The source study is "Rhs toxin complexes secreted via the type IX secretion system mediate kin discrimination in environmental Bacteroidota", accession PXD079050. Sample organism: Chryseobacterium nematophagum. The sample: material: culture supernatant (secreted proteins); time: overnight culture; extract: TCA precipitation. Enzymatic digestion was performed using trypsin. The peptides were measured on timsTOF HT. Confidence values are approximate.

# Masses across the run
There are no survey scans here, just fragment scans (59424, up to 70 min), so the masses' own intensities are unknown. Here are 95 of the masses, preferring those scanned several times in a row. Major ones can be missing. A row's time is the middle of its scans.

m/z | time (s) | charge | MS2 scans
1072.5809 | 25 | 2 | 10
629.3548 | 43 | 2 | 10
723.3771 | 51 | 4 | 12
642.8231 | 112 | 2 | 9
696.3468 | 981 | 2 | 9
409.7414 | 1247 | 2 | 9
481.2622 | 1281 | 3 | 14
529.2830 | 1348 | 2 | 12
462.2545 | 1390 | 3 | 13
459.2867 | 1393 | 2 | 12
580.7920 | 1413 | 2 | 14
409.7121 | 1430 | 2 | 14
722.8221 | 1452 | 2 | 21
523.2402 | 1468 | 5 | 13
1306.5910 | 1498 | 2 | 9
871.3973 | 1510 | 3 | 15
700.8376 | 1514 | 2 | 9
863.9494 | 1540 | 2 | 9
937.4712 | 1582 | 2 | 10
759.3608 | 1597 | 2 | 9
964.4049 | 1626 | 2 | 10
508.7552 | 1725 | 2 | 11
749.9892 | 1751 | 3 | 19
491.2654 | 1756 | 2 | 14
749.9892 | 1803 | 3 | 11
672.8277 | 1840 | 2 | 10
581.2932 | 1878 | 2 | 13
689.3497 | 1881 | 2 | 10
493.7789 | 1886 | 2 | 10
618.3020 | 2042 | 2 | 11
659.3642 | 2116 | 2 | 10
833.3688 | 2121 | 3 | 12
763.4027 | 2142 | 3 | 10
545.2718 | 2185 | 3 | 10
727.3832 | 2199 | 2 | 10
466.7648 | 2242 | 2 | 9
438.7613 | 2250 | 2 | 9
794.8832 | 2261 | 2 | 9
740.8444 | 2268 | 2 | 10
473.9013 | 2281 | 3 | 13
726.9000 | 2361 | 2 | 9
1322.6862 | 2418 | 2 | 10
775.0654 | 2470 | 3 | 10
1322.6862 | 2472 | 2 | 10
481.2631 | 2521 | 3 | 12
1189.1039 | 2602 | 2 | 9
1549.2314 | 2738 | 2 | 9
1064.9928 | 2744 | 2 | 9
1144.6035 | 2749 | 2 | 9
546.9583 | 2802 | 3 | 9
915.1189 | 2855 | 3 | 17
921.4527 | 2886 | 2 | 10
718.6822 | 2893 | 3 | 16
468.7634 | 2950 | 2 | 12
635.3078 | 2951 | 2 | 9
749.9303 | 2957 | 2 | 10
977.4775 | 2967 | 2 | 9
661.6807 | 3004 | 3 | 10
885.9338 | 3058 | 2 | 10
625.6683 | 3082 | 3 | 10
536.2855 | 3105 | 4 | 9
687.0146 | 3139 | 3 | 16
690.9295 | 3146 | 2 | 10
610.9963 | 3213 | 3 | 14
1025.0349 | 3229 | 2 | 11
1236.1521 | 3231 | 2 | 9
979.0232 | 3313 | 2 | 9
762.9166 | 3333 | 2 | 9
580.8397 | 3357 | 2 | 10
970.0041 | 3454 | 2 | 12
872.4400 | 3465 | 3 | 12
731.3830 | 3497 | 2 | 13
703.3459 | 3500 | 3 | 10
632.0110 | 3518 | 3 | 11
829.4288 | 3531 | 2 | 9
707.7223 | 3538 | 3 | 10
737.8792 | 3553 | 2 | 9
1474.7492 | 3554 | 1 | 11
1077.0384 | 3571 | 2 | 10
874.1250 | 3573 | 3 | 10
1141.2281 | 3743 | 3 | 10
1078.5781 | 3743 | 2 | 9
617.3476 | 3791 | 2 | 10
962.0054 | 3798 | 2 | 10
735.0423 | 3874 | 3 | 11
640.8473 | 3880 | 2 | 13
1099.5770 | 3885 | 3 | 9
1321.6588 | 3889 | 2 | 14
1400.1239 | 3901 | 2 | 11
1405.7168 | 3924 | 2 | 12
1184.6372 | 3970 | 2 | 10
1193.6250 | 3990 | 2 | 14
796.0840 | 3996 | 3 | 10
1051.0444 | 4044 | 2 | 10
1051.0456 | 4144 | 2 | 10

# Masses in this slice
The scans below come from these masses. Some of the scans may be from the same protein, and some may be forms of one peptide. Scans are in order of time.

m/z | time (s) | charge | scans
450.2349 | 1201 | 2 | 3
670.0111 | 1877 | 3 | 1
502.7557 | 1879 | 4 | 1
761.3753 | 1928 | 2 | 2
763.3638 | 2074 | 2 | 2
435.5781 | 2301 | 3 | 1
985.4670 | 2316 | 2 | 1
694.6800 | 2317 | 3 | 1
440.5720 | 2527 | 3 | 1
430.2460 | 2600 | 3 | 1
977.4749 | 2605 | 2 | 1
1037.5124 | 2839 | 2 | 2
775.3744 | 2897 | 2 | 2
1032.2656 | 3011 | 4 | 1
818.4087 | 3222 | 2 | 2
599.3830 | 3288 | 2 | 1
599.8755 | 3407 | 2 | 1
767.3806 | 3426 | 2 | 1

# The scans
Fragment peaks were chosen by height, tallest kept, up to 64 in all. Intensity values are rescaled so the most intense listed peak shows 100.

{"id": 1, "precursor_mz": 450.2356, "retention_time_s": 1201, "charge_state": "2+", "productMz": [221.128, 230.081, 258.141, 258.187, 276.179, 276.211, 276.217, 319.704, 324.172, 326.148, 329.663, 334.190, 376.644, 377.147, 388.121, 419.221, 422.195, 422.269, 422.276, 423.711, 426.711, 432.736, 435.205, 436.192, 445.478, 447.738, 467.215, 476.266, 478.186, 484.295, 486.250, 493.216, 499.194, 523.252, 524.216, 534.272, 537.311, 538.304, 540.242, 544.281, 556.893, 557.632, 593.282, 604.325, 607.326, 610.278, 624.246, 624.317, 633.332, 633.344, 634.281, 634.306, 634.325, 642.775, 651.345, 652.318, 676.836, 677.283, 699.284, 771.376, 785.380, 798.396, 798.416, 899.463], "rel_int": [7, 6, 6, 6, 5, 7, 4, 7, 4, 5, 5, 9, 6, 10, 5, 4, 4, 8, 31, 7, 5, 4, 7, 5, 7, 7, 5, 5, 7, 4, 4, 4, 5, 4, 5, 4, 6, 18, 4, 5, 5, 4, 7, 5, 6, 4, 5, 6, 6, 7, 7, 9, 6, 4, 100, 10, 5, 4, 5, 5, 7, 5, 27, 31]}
Best hit: TFNDFKK [confident]
From: GLPGLI family protein (D1632_01950, A0A3M7LDD4)
Assigned peaks: y3+ +FKK = 422.276; y4+ +D = 537.311; y5+ +N = 651.345; y6+ +F = 798.416; b4+ = 478.186; y5-H2O+ = 633.332; y5-NH3+ = 634.325; a2+ = 221.128; parent+ = 899.463; internal FND = 377.147; internal FNDF = 524.216

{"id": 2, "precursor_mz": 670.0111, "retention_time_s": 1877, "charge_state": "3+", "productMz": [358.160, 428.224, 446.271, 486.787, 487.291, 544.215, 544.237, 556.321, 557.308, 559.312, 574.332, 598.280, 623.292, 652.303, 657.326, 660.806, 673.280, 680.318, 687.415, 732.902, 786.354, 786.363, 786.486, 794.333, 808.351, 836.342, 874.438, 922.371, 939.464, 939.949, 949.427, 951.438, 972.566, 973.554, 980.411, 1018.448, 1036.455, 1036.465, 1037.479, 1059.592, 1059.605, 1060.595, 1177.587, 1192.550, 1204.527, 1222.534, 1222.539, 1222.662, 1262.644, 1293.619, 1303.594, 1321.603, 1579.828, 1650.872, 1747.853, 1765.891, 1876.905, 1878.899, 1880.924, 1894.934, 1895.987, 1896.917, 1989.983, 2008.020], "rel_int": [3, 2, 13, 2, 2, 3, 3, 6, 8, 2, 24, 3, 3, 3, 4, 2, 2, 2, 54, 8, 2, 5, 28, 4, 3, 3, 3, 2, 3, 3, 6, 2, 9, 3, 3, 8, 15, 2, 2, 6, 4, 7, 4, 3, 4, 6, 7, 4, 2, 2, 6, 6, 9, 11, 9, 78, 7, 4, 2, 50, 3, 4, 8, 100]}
Best hit: IEDADKNYSWVLQGNKK [confident]
From: GLPGLI family protein (D1632_01950, A0A3M7LDD4)
Assigned peaks: y4+ = 446.271; y5+ +Q = 574.332; y6+ +L = 687.415; y7+ +V = 786.486; y8+ +W = 972.566; y8++ = 486.787; y9+ +S = 1059.592; y10+ +Y = 1222.662; y12++ +KN = 732.902; y13+ +D = 1579.828; y14+ +A = 1650.872; y15+ +D = 1765.891; y16+ +E = 1894.934; b3+ +IED = 358.160; b7+ = 786.363; b8+ +Y = 949.427; b9+ +S = 1036.455; b10+ +W = 1222.539; b11+ +V = 1321.603; y5-NH3+ = 557.308; y15-H2O++ = 874.438; y16-H2O+ = 1876.905; y16-NH3++ = 939.464; b9-H2O+ = 1018.448; b10-H2O+ = 1204.527; b11-H2O+ = 1303.594; b11-H2O++ = 652.303; a11+ = 1293.619; parent+ = 2008.020; internal QGNK = 428.224; y8++ 13C = 487.291; y9+ 13C = 1060.595

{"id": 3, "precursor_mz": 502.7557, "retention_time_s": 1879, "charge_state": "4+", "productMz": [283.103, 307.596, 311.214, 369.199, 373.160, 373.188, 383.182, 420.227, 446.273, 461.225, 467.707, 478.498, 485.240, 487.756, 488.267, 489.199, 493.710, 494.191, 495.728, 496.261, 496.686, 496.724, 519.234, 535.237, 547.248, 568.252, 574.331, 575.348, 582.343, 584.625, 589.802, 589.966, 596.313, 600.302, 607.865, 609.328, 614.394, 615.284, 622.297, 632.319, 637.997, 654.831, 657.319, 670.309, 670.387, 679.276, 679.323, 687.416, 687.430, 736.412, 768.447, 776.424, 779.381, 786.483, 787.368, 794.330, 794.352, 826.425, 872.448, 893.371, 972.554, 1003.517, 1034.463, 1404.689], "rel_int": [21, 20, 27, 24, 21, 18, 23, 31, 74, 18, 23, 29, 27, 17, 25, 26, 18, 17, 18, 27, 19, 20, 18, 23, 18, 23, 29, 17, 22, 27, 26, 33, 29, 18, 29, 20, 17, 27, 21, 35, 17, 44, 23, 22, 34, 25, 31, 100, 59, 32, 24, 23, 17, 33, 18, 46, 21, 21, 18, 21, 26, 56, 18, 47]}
Same neutral mass as scan 2, in a different charge state and at about the same time. Recurring here: that scan's y4+, y5+, y6+, y7+ and y8+.
Best hit: IEDADKNYSWVLQGNKK [probable]
From: GLPGLI family protein (D1632_01950, A0A3M7LDD4)
Assigned peaks: y4+ = 446.273; y5+ +Q = 574.331; y6+ +L = 687.416; y7+ +V = 786.483; y8+ +W = 972.554; y16+++ = 632.319; y6-NH3+ = 670.387

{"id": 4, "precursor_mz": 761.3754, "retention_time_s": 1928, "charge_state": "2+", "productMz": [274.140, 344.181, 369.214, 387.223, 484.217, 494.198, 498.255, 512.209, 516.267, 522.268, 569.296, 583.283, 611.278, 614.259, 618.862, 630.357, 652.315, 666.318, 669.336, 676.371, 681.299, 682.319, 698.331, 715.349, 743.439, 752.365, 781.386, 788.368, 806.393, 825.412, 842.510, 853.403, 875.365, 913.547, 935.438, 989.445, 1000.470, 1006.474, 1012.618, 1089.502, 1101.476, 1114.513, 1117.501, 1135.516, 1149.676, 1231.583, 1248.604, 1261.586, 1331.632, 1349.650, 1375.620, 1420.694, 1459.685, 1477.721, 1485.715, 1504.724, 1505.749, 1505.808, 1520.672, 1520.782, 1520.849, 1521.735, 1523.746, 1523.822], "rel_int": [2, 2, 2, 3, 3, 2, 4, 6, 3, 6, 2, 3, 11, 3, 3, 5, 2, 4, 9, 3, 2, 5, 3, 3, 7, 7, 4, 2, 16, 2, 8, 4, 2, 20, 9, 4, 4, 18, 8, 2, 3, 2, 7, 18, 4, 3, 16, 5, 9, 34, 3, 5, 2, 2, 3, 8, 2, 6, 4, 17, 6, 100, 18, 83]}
Best hit: TATLEAEHFNFNK [confident]
From: DUF6438 domain-containing protein (D1631_14720, A0A3M7THV2)
Assigned peaks: y4+ = 522.268; y5+ +F = 669.336; y6+ +H = 806.393; y7+ +E = 935.438; y8+ +A = 1006.474; y9+ +E = 1135.516; y10+ +L = 1248.604; y11+ +T = 1349.650; y12+ +A = 1420.694; b3+ +TAT = 274.140; b4+ +L = 387.223; b5+ +E = 516.267; b8+ +AEH = 853.403; b9+ +F = 1000.470; b10+ +N = 1114.513; b11+ +F = 1261.586; b12+ +N = 1375.620; y5-NH3+ = 652.315; y8-NH3+ = 989.445; y9-H2O+ = 1117.501; y10-NH3+ = 1231.583; y11-H2O+ = 1331.632; y11-H2O++ = 666.318; b4-H2O+ = 369.214; b5-H2O+ = 498.255; b6-H2O+ = 569.296; b7-H2O+ = 698.331; a8+ = 825.412; parent-H2O++ = 752.365; parent+ = 1521.735; internal TLE = 344.181

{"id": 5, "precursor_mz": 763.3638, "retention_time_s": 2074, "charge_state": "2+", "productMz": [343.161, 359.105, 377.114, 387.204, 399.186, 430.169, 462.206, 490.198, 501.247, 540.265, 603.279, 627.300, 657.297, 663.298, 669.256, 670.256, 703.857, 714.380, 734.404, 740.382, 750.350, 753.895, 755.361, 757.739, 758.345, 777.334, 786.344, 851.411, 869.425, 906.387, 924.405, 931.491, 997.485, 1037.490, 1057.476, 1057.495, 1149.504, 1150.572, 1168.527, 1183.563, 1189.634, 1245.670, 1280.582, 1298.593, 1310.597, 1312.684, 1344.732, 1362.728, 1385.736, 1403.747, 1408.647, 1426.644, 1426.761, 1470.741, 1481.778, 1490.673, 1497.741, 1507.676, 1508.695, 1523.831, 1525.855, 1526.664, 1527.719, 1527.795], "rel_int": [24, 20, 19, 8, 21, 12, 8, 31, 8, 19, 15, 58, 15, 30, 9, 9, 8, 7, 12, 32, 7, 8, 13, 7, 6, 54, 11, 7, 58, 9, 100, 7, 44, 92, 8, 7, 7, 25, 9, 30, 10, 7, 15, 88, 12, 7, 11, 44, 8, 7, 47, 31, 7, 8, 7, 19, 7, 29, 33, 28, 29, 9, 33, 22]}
Best hit: VQDWQELSYTEK [confident]
From: GLPGLI family protein (D1632_01950, A0A3M7LDD4)
Assigned peaks: y4+ = 540.265; y5+ +S = 627.300; y6+ +L = 740.382; y7+ +E = 869.425; y8+ +Q = 997.485; y9+ +W = 1183.563; y10+ +D = 1298.593; y11+ +Q = 1426.644; b3+ +VQD = 343.161; b5+ +WQ = 657.297; b6+ +E = 786.344; b9+ +LSY = 1149.504; y7-H2O+ = 851.411; y10-H2O+ = 1280.582; y11-H2O+ = 1408.647; a6+ = 758.345; internal QDW = 430.169

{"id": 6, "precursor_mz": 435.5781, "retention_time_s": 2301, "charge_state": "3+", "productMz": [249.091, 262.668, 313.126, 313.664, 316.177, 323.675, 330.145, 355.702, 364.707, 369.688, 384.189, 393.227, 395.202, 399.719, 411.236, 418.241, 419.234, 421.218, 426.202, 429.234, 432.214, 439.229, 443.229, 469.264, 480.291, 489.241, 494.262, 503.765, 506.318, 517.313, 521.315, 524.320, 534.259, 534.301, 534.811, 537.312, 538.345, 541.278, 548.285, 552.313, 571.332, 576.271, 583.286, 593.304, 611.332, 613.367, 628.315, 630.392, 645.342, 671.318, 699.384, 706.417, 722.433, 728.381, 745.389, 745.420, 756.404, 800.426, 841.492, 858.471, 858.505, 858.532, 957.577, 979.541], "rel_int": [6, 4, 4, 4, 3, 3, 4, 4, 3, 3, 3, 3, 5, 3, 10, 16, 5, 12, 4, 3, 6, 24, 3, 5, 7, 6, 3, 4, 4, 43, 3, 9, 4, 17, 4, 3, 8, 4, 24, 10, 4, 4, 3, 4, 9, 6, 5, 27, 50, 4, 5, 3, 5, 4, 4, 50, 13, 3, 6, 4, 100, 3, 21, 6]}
Best hit: VM[Oxidation]TVLDIVKDR [confident]
From: GLPGLI family protein (D1632_01950, A0A3M7LDD4)
Assigned peaks: y3+ +KDR = 418.241; y4+ +V = 517.313; y5+ +I = 630.392; y6+ +D = 745.420; y7+ +L = 858.505; y8+ +V = 957.577; y5-NH3+ = 613.367; b3-H2O+ = 330.145; internal M[Oxidation]T = 249.091; internal TVLD = 429.234

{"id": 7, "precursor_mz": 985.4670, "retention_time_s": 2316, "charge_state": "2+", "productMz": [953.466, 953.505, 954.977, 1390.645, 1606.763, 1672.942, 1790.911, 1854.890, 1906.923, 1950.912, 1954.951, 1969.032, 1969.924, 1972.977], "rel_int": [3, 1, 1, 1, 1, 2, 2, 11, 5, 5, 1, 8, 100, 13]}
Best hit: DPFATVRPM[Oxidation]MTQDVMSK [unlikely] or DPFATVRPMM[Oxidation]TQDVMSK [unlikely] or DPFATVRPMMTQDVM[Oxidation]SK [unlikely]
Localization is not certain.
From: GLPGLI family protein (D1632_01950, A0A3M7LDD4), if the peptide is right
Assigned peaks (top candidate): y16+ = 1854.890; parent-CH4SO++ = 953.466; parent+ = 1969.924

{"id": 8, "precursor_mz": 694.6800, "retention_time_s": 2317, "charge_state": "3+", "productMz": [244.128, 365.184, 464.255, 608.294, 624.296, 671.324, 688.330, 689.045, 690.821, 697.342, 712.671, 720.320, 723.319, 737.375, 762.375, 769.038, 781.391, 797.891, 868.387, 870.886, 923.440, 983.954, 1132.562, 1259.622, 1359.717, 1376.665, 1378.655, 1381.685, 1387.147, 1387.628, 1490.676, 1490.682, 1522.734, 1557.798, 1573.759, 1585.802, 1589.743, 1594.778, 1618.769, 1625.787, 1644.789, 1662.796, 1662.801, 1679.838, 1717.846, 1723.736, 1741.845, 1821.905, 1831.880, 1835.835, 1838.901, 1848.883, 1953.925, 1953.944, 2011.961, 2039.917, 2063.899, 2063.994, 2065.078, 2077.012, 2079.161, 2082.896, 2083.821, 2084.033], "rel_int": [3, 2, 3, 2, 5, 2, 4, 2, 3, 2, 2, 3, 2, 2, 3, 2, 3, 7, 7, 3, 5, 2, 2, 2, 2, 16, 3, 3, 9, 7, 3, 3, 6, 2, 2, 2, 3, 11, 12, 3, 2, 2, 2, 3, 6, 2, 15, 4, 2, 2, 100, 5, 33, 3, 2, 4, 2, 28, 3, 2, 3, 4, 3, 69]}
Best hit: KDPFATVRPMMTQDVMSK [probable]
From: GLPGLI family protein (D1632_01950, A0A3M7LDD4)
Assigned peaks: y3+ +MSK = 365.184; y4+ +V = 464.255; y13++ = 762.375; y14+ +A = 1594.778; y14++ = 797.891; y15+ +F = 1741.845; y16+ +P = 1838.901; y17+ +D = 1953.925; b2+ +KD = 244.128; b14+ = 1618.769; b15+ +V = 1717.846; b16+ +M = 1848.883
Looks chimeric with: HNLQMIDALDDDGNLNDHGLHYAGK/4 at m/z 694.83, with b5+ = 624.296; b6+ = 737.375; b8+ = 923.440; y19+ = 2039.917

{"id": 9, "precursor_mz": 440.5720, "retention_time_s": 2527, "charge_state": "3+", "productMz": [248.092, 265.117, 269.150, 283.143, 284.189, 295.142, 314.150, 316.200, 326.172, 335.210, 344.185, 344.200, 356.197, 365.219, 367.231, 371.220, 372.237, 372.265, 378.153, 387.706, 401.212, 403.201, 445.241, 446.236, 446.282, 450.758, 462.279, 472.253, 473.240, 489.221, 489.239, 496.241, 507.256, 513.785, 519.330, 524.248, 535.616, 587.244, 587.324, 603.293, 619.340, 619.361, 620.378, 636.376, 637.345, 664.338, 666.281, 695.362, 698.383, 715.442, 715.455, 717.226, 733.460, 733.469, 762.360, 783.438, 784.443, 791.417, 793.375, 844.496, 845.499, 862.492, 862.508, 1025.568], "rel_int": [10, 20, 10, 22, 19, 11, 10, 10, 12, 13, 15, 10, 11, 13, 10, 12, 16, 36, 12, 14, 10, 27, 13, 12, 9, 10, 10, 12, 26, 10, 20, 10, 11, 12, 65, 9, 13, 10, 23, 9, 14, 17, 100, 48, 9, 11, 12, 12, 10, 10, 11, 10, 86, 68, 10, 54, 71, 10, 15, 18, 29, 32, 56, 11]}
Best hit: FFYELTFKPK [confident]
From: GLPGLI family protein (D1632_01950, A0A3M7LDD4)
Assigned peaks: y3+ +KPK = 372.265; y4+ +F = 519.330; y5+ +T = 620.378; y6+ +L = 733.460; y6++ = 367.231; y7+ +E = 862.508; y8+ +Y = 1025.568; b2+ +FF = 295.142; b4+ +YE = 587.244; y6-H2O+ = 715.455; y7-H2O+ = 844.496; internal ELT-H2O = 326.172; internal ELT = 344.185

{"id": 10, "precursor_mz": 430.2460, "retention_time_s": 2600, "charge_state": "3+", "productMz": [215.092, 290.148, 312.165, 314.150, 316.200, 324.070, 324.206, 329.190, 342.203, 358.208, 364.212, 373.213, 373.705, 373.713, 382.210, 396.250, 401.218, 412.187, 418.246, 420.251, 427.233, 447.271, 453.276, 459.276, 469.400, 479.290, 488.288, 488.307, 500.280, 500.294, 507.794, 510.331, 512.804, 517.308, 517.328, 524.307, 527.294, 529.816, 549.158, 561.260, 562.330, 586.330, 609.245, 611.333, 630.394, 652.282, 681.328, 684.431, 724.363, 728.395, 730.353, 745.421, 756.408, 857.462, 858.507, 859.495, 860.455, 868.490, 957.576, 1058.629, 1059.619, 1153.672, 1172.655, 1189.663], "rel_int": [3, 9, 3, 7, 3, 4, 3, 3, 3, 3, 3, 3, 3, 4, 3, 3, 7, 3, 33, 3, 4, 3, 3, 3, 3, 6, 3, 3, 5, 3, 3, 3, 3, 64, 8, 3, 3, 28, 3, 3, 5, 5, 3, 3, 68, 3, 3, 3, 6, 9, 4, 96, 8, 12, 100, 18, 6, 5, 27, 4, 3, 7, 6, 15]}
Relative to scan 6, this peptide measures about 16.00 Da lighter. Shared peaks include scan 6's y3+, y4+, y5+, y6+, y7+ and y8+.
Best hit: VMTVLDIVKDR [confident]
From: GLPGLI family protein (D1632_01950, A0A3M7LDD4)
Assigned peaks: y2+ +DR = 290.148; y3+ +K = 418.246; y4+ +V = 517.308; y5+ +I = 630.394; y6+ +D = 745.421; y6++ = 373.213; y7+ +L = 858.507; y8+ +V = 957.576; y8++ = 479.290; y9+ +T = 1058.629; y9++ = 529.816; y10+ +M = 1189.663; b9++ = 500.294; y3-NH3+ = 401.218; y4-NH3+ = 500.280; y6-NH3+ = 728.395; y6-H2O++ = 364.212; y10-NH3+ = 1172.655; y10-H2O++ = 586.330; b3-H2O+ = 314.150; internal LDI = 342.203

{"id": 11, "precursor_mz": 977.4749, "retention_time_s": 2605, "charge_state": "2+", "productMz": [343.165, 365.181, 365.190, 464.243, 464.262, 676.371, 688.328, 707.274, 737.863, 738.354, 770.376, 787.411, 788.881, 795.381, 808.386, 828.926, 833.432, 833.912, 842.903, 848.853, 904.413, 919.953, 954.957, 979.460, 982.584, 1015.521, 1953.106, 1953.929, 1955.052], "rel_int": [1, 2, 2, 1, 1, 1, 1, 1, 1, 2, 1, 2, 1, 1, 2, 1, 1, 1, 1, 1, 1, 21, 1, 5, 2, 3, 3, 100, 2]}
Best hit: DPFATVRPMMTQDVMSK [confident]
From: GLPGLI family protein (D1632_01950, A0A3M7LDD4)
Assigned peaks: y3+ +MSK = 365.181; y7+ = 808.386; y16++ = 919.953; b7+ = 787.411; b12++ = 688.328; b14++ +DV = 795.381; b16++ +MS = 904.413; y14-H2O++ = 788.881; b7-NH3+ = 770.376; parent+ = 1953.929

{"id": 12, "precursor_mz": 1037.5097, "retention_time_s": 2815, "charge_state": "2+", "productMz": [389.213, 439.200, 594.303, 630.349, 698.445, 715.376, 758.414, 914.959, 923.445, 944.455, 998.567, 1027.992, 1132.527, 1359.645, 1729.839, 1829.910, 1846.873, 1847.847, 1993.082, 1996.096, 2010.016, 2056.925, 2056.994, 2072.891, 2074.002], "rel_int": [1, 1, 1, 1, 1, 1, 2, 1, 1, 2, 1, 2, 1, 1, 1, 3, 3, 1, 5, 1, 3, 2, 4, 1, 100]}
Best hit: M[Oxidation]YKDFFNANDNPIELVK [possible]
From: GLPGLI family protein (D1632_01950, A0A3M7LDD4), if the peptide is right
Assigned peaks: y6+ = 698.445; b3+ +M[Oxidation]YK = 439.200; parent+ = 2074.002

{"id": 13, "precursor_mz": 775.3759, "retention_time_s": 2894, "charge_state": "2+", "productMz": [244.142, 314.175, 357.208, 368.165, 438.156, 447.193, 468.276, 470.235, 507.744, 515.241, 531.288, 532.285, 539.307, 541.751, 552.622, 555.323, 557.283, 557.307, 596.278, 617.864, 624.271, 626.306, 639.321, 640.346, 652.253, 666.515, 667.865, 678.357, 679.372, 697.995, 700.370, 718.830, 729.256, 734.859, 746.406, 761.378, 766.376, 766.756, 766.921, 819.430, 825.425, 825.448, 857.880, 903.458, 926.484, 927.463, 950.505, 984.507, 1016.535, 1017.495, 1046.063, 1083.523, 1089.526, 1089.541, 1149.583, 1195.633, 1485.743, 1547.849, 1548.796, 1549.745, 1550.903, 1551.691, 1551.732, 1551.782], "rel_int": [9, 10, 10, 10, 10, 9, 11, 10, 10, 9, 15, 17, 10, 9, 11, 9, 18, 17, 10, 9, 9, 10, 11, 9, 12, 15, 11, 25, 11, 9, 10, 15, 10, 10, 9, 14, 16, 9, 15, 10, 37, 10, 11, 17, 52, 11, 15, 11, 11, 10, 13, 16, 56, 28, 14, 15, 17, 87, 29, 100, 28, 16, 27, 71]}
Best hit: LAEM[Oxidation]YTFFENLR [confident]
From: DUF6438 domain-containing protein (D1631_14720, A0A3M7THV2)
Assigned peaks: y4+ = 531.288; y5+ +F = 678.357; y6+ +F = 825.425; y7+ +T = 926.484; y8+ +Y = 1089.541; y11++ +AEM[Oxidation] = 718.830; b3+ +LAE = 314.175; b5+ +M[Oxidation]Y = 624.271; a5+ = 596.278; parent-H2O++ = 766.376; parent+ = 1549.745

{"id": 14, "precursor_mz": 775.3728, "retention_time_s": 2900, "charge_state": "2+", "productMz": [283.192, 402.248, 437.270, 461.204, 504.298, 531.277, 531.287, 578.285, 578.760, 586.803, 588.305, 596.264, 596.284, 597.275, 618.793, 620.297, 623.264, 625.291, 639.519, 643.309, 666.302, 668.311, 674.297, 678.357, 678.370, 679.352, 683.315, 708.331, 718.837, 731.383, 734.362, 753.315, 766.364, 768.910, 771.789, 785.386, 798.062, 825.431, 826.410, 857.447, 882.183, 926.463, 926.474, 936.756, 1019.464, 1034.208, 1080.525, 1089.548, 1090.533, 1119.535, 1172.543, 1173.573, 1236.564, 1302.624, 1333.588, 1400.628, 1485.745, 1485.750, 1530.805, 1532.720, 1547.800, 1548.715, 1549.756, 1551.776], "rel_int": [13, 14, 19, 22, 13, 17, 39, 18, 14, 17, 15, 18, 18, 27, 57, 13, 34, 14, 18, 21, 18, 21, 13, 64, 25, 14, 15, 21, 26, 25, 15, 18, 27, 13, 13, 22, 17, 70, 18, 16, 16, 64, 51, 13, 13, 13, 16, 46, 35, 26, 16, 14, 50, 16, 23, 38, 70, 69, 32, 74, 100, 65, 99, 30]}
The same precursor as scan 13 and at about the same time. Recurring here: that scan's y4+, y5+, y6+, y7+, y8+ and y11++.
Best hit: LAEM[Oxidation]YTFFENLR [confident]
From: DUF6438 domain-containing protein (D1631_14720, A0A3M7THV2)
Assigned peaks: y3+ +NLR = 402.248; y4+ +E = 531.287; y5+ +F = 678.357; y6+ +F = 825.431; y7+ +T = 926.474; y8+ +Y = 1089.548; y9+ +M[Oxidation] = 1236.564; y9++ = 618.793; y10++ +E = 683.315; y11++ +A = 718.837; b4+ = 461.204; b8+ = 1019.464; y10-H2O++ = 674.297; parent-H2O++ = 766.364

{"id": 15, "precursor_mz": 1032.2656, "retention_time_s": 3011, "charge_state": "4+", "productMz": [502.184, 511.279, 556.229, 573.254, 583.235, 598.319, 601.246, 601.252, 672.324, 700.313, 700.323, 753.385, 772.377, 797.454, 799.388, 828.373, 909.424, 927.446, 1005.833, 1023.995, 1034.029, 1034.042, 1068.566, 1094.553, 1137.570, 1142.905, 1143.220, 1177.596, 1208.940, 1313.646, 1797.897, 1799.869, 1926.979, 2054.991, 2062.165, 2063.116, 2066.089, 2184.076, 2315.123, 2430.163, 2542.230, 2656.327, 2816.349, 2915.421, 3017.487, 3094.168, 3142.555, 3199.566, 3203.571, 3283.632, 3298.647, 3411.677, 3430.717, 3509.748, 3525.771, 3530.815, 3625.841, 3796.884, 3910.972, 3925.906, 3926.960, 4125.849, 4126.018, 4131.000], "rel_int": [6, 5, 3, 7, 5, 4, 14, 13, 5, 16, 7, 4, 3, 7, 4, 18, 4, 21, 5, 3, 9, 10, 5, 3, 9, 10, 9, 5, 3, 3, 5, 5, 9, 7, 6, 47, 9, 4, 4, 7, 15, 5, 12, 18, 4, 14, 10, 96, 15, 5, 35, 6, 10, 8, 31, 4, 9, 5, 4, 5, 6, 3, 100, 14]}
Best hit: AEEGDVVQVGQVVC[Carbamidomethyl]LIDMDAAKPEGSSSSVAEAPKQEAPK [probable]
From: Dihydrolipoyllysine-residue succinyltransferase component of 2-oxoglutarate dehydrogenase complex (D1632_12020, A0A3M7L6J6)
Assigned peaks: y7+ = 797.454; y10+ +AEA = 1068.566; y19+ = 1926.979; y22+ +DAA = 2184.076; y23+ +M = 2315.123; y23+++ = 772.377; y24+ +D = 2430.163; y26+ +LI = 2656.327; y27+ +C[Carbamidomethyl] = 2816.349; y28+ +V = 2915.421; y30+ +QV = 3142.555; y31+ +G = 3199.566; y32+ +V = 3298.647; y33+++ +Q = 1142.905; y34+ +V = 3525.771; y35+++ +V = 1208.940; y37+ +GD = 3796.884; y38+ +E = 3925.906; b5+ = 502.184; b6+ +V = 601.246; b7+ +V = 700.313; b8+ +Q = 828.373; b9+ +V = 927.446; b6-H2O+ = 583.235; b9-H2O+ = 909.424; a6+ = 573.254; a7+ = 672.324; parent+ = 4126.018

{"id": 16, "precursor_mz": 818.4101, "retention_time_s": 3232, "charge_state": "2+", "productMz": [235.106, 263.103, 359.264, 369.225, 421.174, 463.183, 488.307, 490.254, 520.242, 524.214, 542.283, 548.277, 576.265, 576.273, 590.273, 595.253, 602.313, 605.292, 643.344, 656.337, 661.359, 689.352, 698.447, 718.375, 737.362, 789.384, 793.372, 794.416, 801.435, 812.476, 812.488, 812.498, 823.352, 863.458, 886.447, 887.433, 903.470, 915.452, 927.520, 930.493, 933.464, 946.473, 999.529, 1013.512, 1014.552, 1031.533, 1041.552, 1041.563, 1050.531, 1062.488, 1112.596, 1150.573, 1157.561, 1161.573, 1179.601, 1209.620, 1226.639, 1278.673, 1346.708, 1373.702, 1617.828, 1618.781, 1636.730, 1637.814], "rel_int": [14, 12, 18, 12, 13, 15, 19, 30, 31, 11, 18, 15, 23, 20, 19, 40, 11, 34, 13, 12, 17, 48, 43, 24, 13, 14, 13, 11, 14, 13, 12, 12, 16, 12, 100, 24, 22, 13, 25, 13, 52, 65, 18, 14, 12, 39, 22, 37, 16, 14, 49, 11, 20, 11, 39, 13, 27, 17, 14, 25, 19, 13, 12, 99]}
Best hit: DFFNANDNPIELVK [confident]
From: GLPGLI family protein (D1632_01950, A0A3M7LDD4)
Assigned peaks: y3+ +LVK = 359.264; y4+ +E = 488.307; y6+ +PI = 698.447; y7+ +N = 812.488; y8+ +D = 927.520; y9+ +N = 1041.563; y10+ +A = 1112.596; y11+ +N = 1226.639; y12+ +F = 1373.702; b2+ +DF = 263.103; b4+ +FN = 524.214; b5+ +A = 595.253; y11-NH3+ = 1209.620; a2+ = 235.106
Looks chimeric with: DAAYVAAQNGTIVFVNTLDGSAAGK/3 at m/z 818.41, with b4+ = 421.174; b5+ = 520.242; y7+ = 605.292; y8+ = 718.375; y10+ = 933.464; b11+ = 1062.488; y12+ = 1179.601; y13+ = 1278.673

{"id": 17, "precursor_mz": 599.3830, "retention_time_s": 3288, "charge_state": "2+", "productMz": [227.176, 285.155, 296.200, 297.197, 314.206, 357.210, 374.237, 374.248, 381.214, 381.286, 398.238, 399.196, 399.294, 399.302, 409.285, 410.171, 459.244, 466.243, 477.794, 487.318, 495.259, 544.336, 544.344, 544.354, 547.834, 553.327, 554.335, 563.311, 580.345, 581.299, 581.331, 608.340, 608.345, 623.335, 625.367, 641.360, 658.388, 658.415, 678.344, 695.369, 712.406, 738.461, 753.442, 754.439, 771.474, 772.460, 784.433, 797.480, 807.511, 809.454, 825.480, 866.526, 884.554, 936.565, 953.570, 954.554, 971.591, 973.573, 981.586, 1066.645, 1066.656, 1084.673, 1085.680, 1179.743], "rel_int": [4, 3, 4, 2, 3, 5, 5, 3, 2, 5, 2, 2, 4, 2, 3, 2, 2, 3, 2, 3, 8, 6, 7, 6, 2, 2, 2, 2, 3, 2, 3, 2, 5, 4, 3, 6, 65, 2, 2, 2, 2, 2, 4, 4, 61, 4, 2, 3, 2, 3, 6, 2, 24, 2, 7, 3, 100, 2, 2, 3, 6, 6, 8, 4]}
Best hit: LLSLLNGLNIK [confident]
From: a variant or close relative of DUF6438 domain-containing protein (D1631_14720, A0A3M7THV2)
Assigned peaks: y3+ +NIK = 374.237; y4+ +L = 487.318; y5+ +G = 544.344; y6+ +N = 658.388; y7+ +L = 771.474; y8+ +L = 884.554; y9+ +S = 971.591; y10+ +L = 1084.673; b2+ +LL = 227.176; b3+ +S = 314.206; y3-NH3+ = 357.210; y6-NH3+ = 641.360; y7-NH3+ = 754.439; y9-H2O+ = 953.570; y9-NH3+ = 954.554; y10-H2O+ = 1066.656; b3-H2O+ = 296.200; b4-H2O+ = 409.285; internal LNG = 285.155; internal LLNG = 398.238; internal NGLN = 399.196; y10+ 13C = 1085.680

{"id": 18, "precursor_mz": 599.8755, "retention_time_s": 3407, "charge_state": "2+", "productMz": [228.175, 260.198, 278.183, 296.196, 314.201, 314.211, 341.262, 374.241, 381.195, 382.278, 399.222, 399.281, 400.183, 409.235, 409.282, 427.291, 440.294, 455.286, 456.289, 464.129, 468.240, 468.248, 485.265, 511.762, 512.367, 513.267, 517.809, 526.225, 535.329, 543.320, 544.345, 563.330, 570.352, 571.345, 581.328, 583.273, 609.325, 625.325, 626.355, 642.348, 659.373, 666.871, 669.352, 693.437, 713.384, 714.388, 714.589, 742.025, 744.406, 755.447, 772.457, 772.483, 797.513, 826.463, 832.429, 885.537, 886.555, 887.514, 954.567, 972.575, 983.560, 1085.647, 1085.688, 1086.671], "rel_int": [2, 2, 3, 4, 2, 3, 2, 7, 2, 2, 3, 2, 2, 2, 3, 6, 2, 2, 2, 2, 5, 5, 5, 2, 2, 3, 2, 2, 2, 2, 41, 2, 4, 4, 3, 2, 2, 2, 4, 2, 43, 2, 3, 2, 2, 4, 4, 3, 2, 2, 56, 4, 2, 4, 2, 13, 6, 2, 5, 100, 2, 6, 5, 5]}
Best hit: LLSLLDGLNIK [confident]
From: DUF6438 domain-containing protein (D1631_14720, A0A3M7THV2)
Assigned peaks: y2+ +IK = 260.198; y3+ +N = 374.241; y5+ +GL = 544.345; y6+ +D = 659.373; y7+ +L = 772.457; y8+ +L = 885.537; y9+ +S = 972.575; y10+ +L = 1085.647; b3+ +LLS = 314.211; b4+ +L = 427.291; y6-NH3+ = 642.348; y9-H2O+ = 954.567; b3-H2O+ = 296.196; b4-H2O+ = 409.282; internal LLDG = 399.222; internal DGLN = 400.183

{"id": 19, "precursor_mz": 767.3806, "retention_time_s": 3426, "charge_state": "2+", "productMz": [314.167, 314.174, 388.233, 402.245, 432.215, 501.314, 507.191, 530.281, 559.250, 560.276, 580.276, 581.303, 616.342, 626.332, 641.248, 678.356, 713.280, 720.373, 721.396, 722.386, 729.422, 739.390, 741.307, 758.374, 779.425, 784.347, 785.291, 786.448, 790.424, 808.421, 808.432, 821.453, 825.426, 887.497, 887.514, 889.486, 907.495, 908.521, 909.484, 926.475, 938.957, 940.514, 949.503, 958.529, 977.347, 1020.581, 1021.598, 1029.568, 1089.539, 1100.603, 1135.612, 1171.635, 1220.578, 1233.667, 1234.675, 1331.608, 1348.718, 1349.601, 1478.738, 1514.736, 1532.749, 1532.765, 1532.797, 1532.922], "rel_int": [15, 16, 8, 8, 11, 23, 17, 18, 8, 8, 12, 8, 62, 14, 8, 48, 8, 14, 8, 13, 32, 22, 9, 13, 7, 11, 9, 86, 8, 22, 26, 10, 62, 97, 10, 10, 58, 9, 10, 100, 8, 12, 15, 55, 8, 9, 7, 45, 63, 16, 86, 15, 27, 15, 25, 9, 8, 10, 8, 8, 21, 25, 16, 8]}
Relative to scan 14, this peptide measures about 15.98 Da lighter. The peaks in common include that scan's y3+, y5+, y6+, y7+ and y8+. Shifted by that mass: that scan's y9+ to 1220.578.
Best hit: LAEMYTFFENLR [confident]
From: DUF6438 domain-containing protein (D1631_14720, A0A3M7THV2)
Assigned peaks: y3+ +NLR = 402.245; y5+ +FE = 678.356; y6+ +F = 825.426; y7+ +T = 926.475; y8+ +Y = 1089.539; y9+ +M = 1220.578; b3+ +LAE = 314.174; y10-H2O+ = 1331.608; parent-H2O++ = 758.374

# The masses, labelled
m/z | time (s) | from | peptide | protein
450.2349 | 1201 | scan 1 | TFNDFKK | GLPGLI family protein (A0A3M7LDD4)
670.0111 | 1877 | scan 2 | IEDADKNYSWVLQGNKK | GLPGLI family protein (A0A3M7LDD4)
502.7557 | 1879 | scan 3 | IEDADKNYSWVLQGNKK | GLPGLI family protein (A0A3M7LDD4)
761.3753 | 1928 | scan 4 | TATLEAEHFNFNK | DUF6438 domain-containing protein (A0A3M7THV2)
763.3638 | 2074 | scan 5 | VQDWQELSYTEK | GLPGLI family protein (A0A3M7LDD4)
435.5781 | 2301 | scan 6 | VM[Oxidation]TVLDIVKDR | GLPGLI family protein (A0A3M7LDD4)
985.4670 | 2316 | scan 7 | DPFATVRPM[Oxidation]MTQDVMSK (only a guess) | GLPGLI family protein (A0A3M7LDD4), if the peptide is right
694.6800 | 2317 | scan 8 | KDPFATVRPMMTQDVMSK | GLPGLI family protein (A0A3M7LDD4)
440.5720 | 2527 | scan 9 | FFYELTFKPK | GLPGLI family protein (A0A3M7LDD4)
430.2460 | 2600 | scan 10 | VMTVLDIVKDR | GLPGLI family protein (A0A3M7LDD4)
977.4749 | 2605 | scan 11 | DPFATVRPMMTQDVMSK | GLPGLI family protein (A0A3M7LDD4)
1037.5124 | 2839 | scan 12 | M[Oxidation]YKDFFNANDNPIELVK (uncertain) | GLPGLI family protein (A0A3M7LDD4), if the peptide is right
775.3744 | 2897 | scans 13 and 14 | LAEM[Oxidation]YTFFENLR | DUF6438 domain-containing protein (A0A3M7THV2)
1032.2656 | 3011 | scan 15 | AEEGDVVQVGQVVC[Carbamidomethyl]LIDMDAAKPEGSSSSVAEAPKQEAPK | Dihydrolipoyllysine-residue succinyltransferase component of 2-oxoglutarate dehydrogenase complex (A0A3M7L6J6)
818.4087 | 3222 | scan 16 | DFFNANDNPIELVK | GLPGLI family protein (A0A3M7LDD4)
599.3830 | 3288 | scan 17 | LLSLLNGLNIK | a variant or close relative of DUF6438 domain-containing protein (A0A3M7THV2)
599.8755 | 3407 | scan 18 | LLSLLDGLNIK | DUF6438 domain-containing protein (A0A3M7THV2)
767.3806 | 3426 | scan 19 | LAEMYTFFENLR | DUF6438 domain-containing protein (A0A3M7THV2)

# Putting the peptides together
- Scans 1, 2, 3, 5, 6, 8, 9, 10, 11 and 16: 8 peptides of GLPGLI family protein (D1632_01950, A0A3M7LDD4). These scans cover residues 30-39, 48-58, 189-217, 236-259 and 281-294 of its 298 residues. Scans 7 and 12 may belong here too.
- Scans 4, 13, 14, 17, 18 and 19: 4 peptides of DUF6438 domain-containing protein (D1631_14720, A0A3M7THV2) or of its close relatives.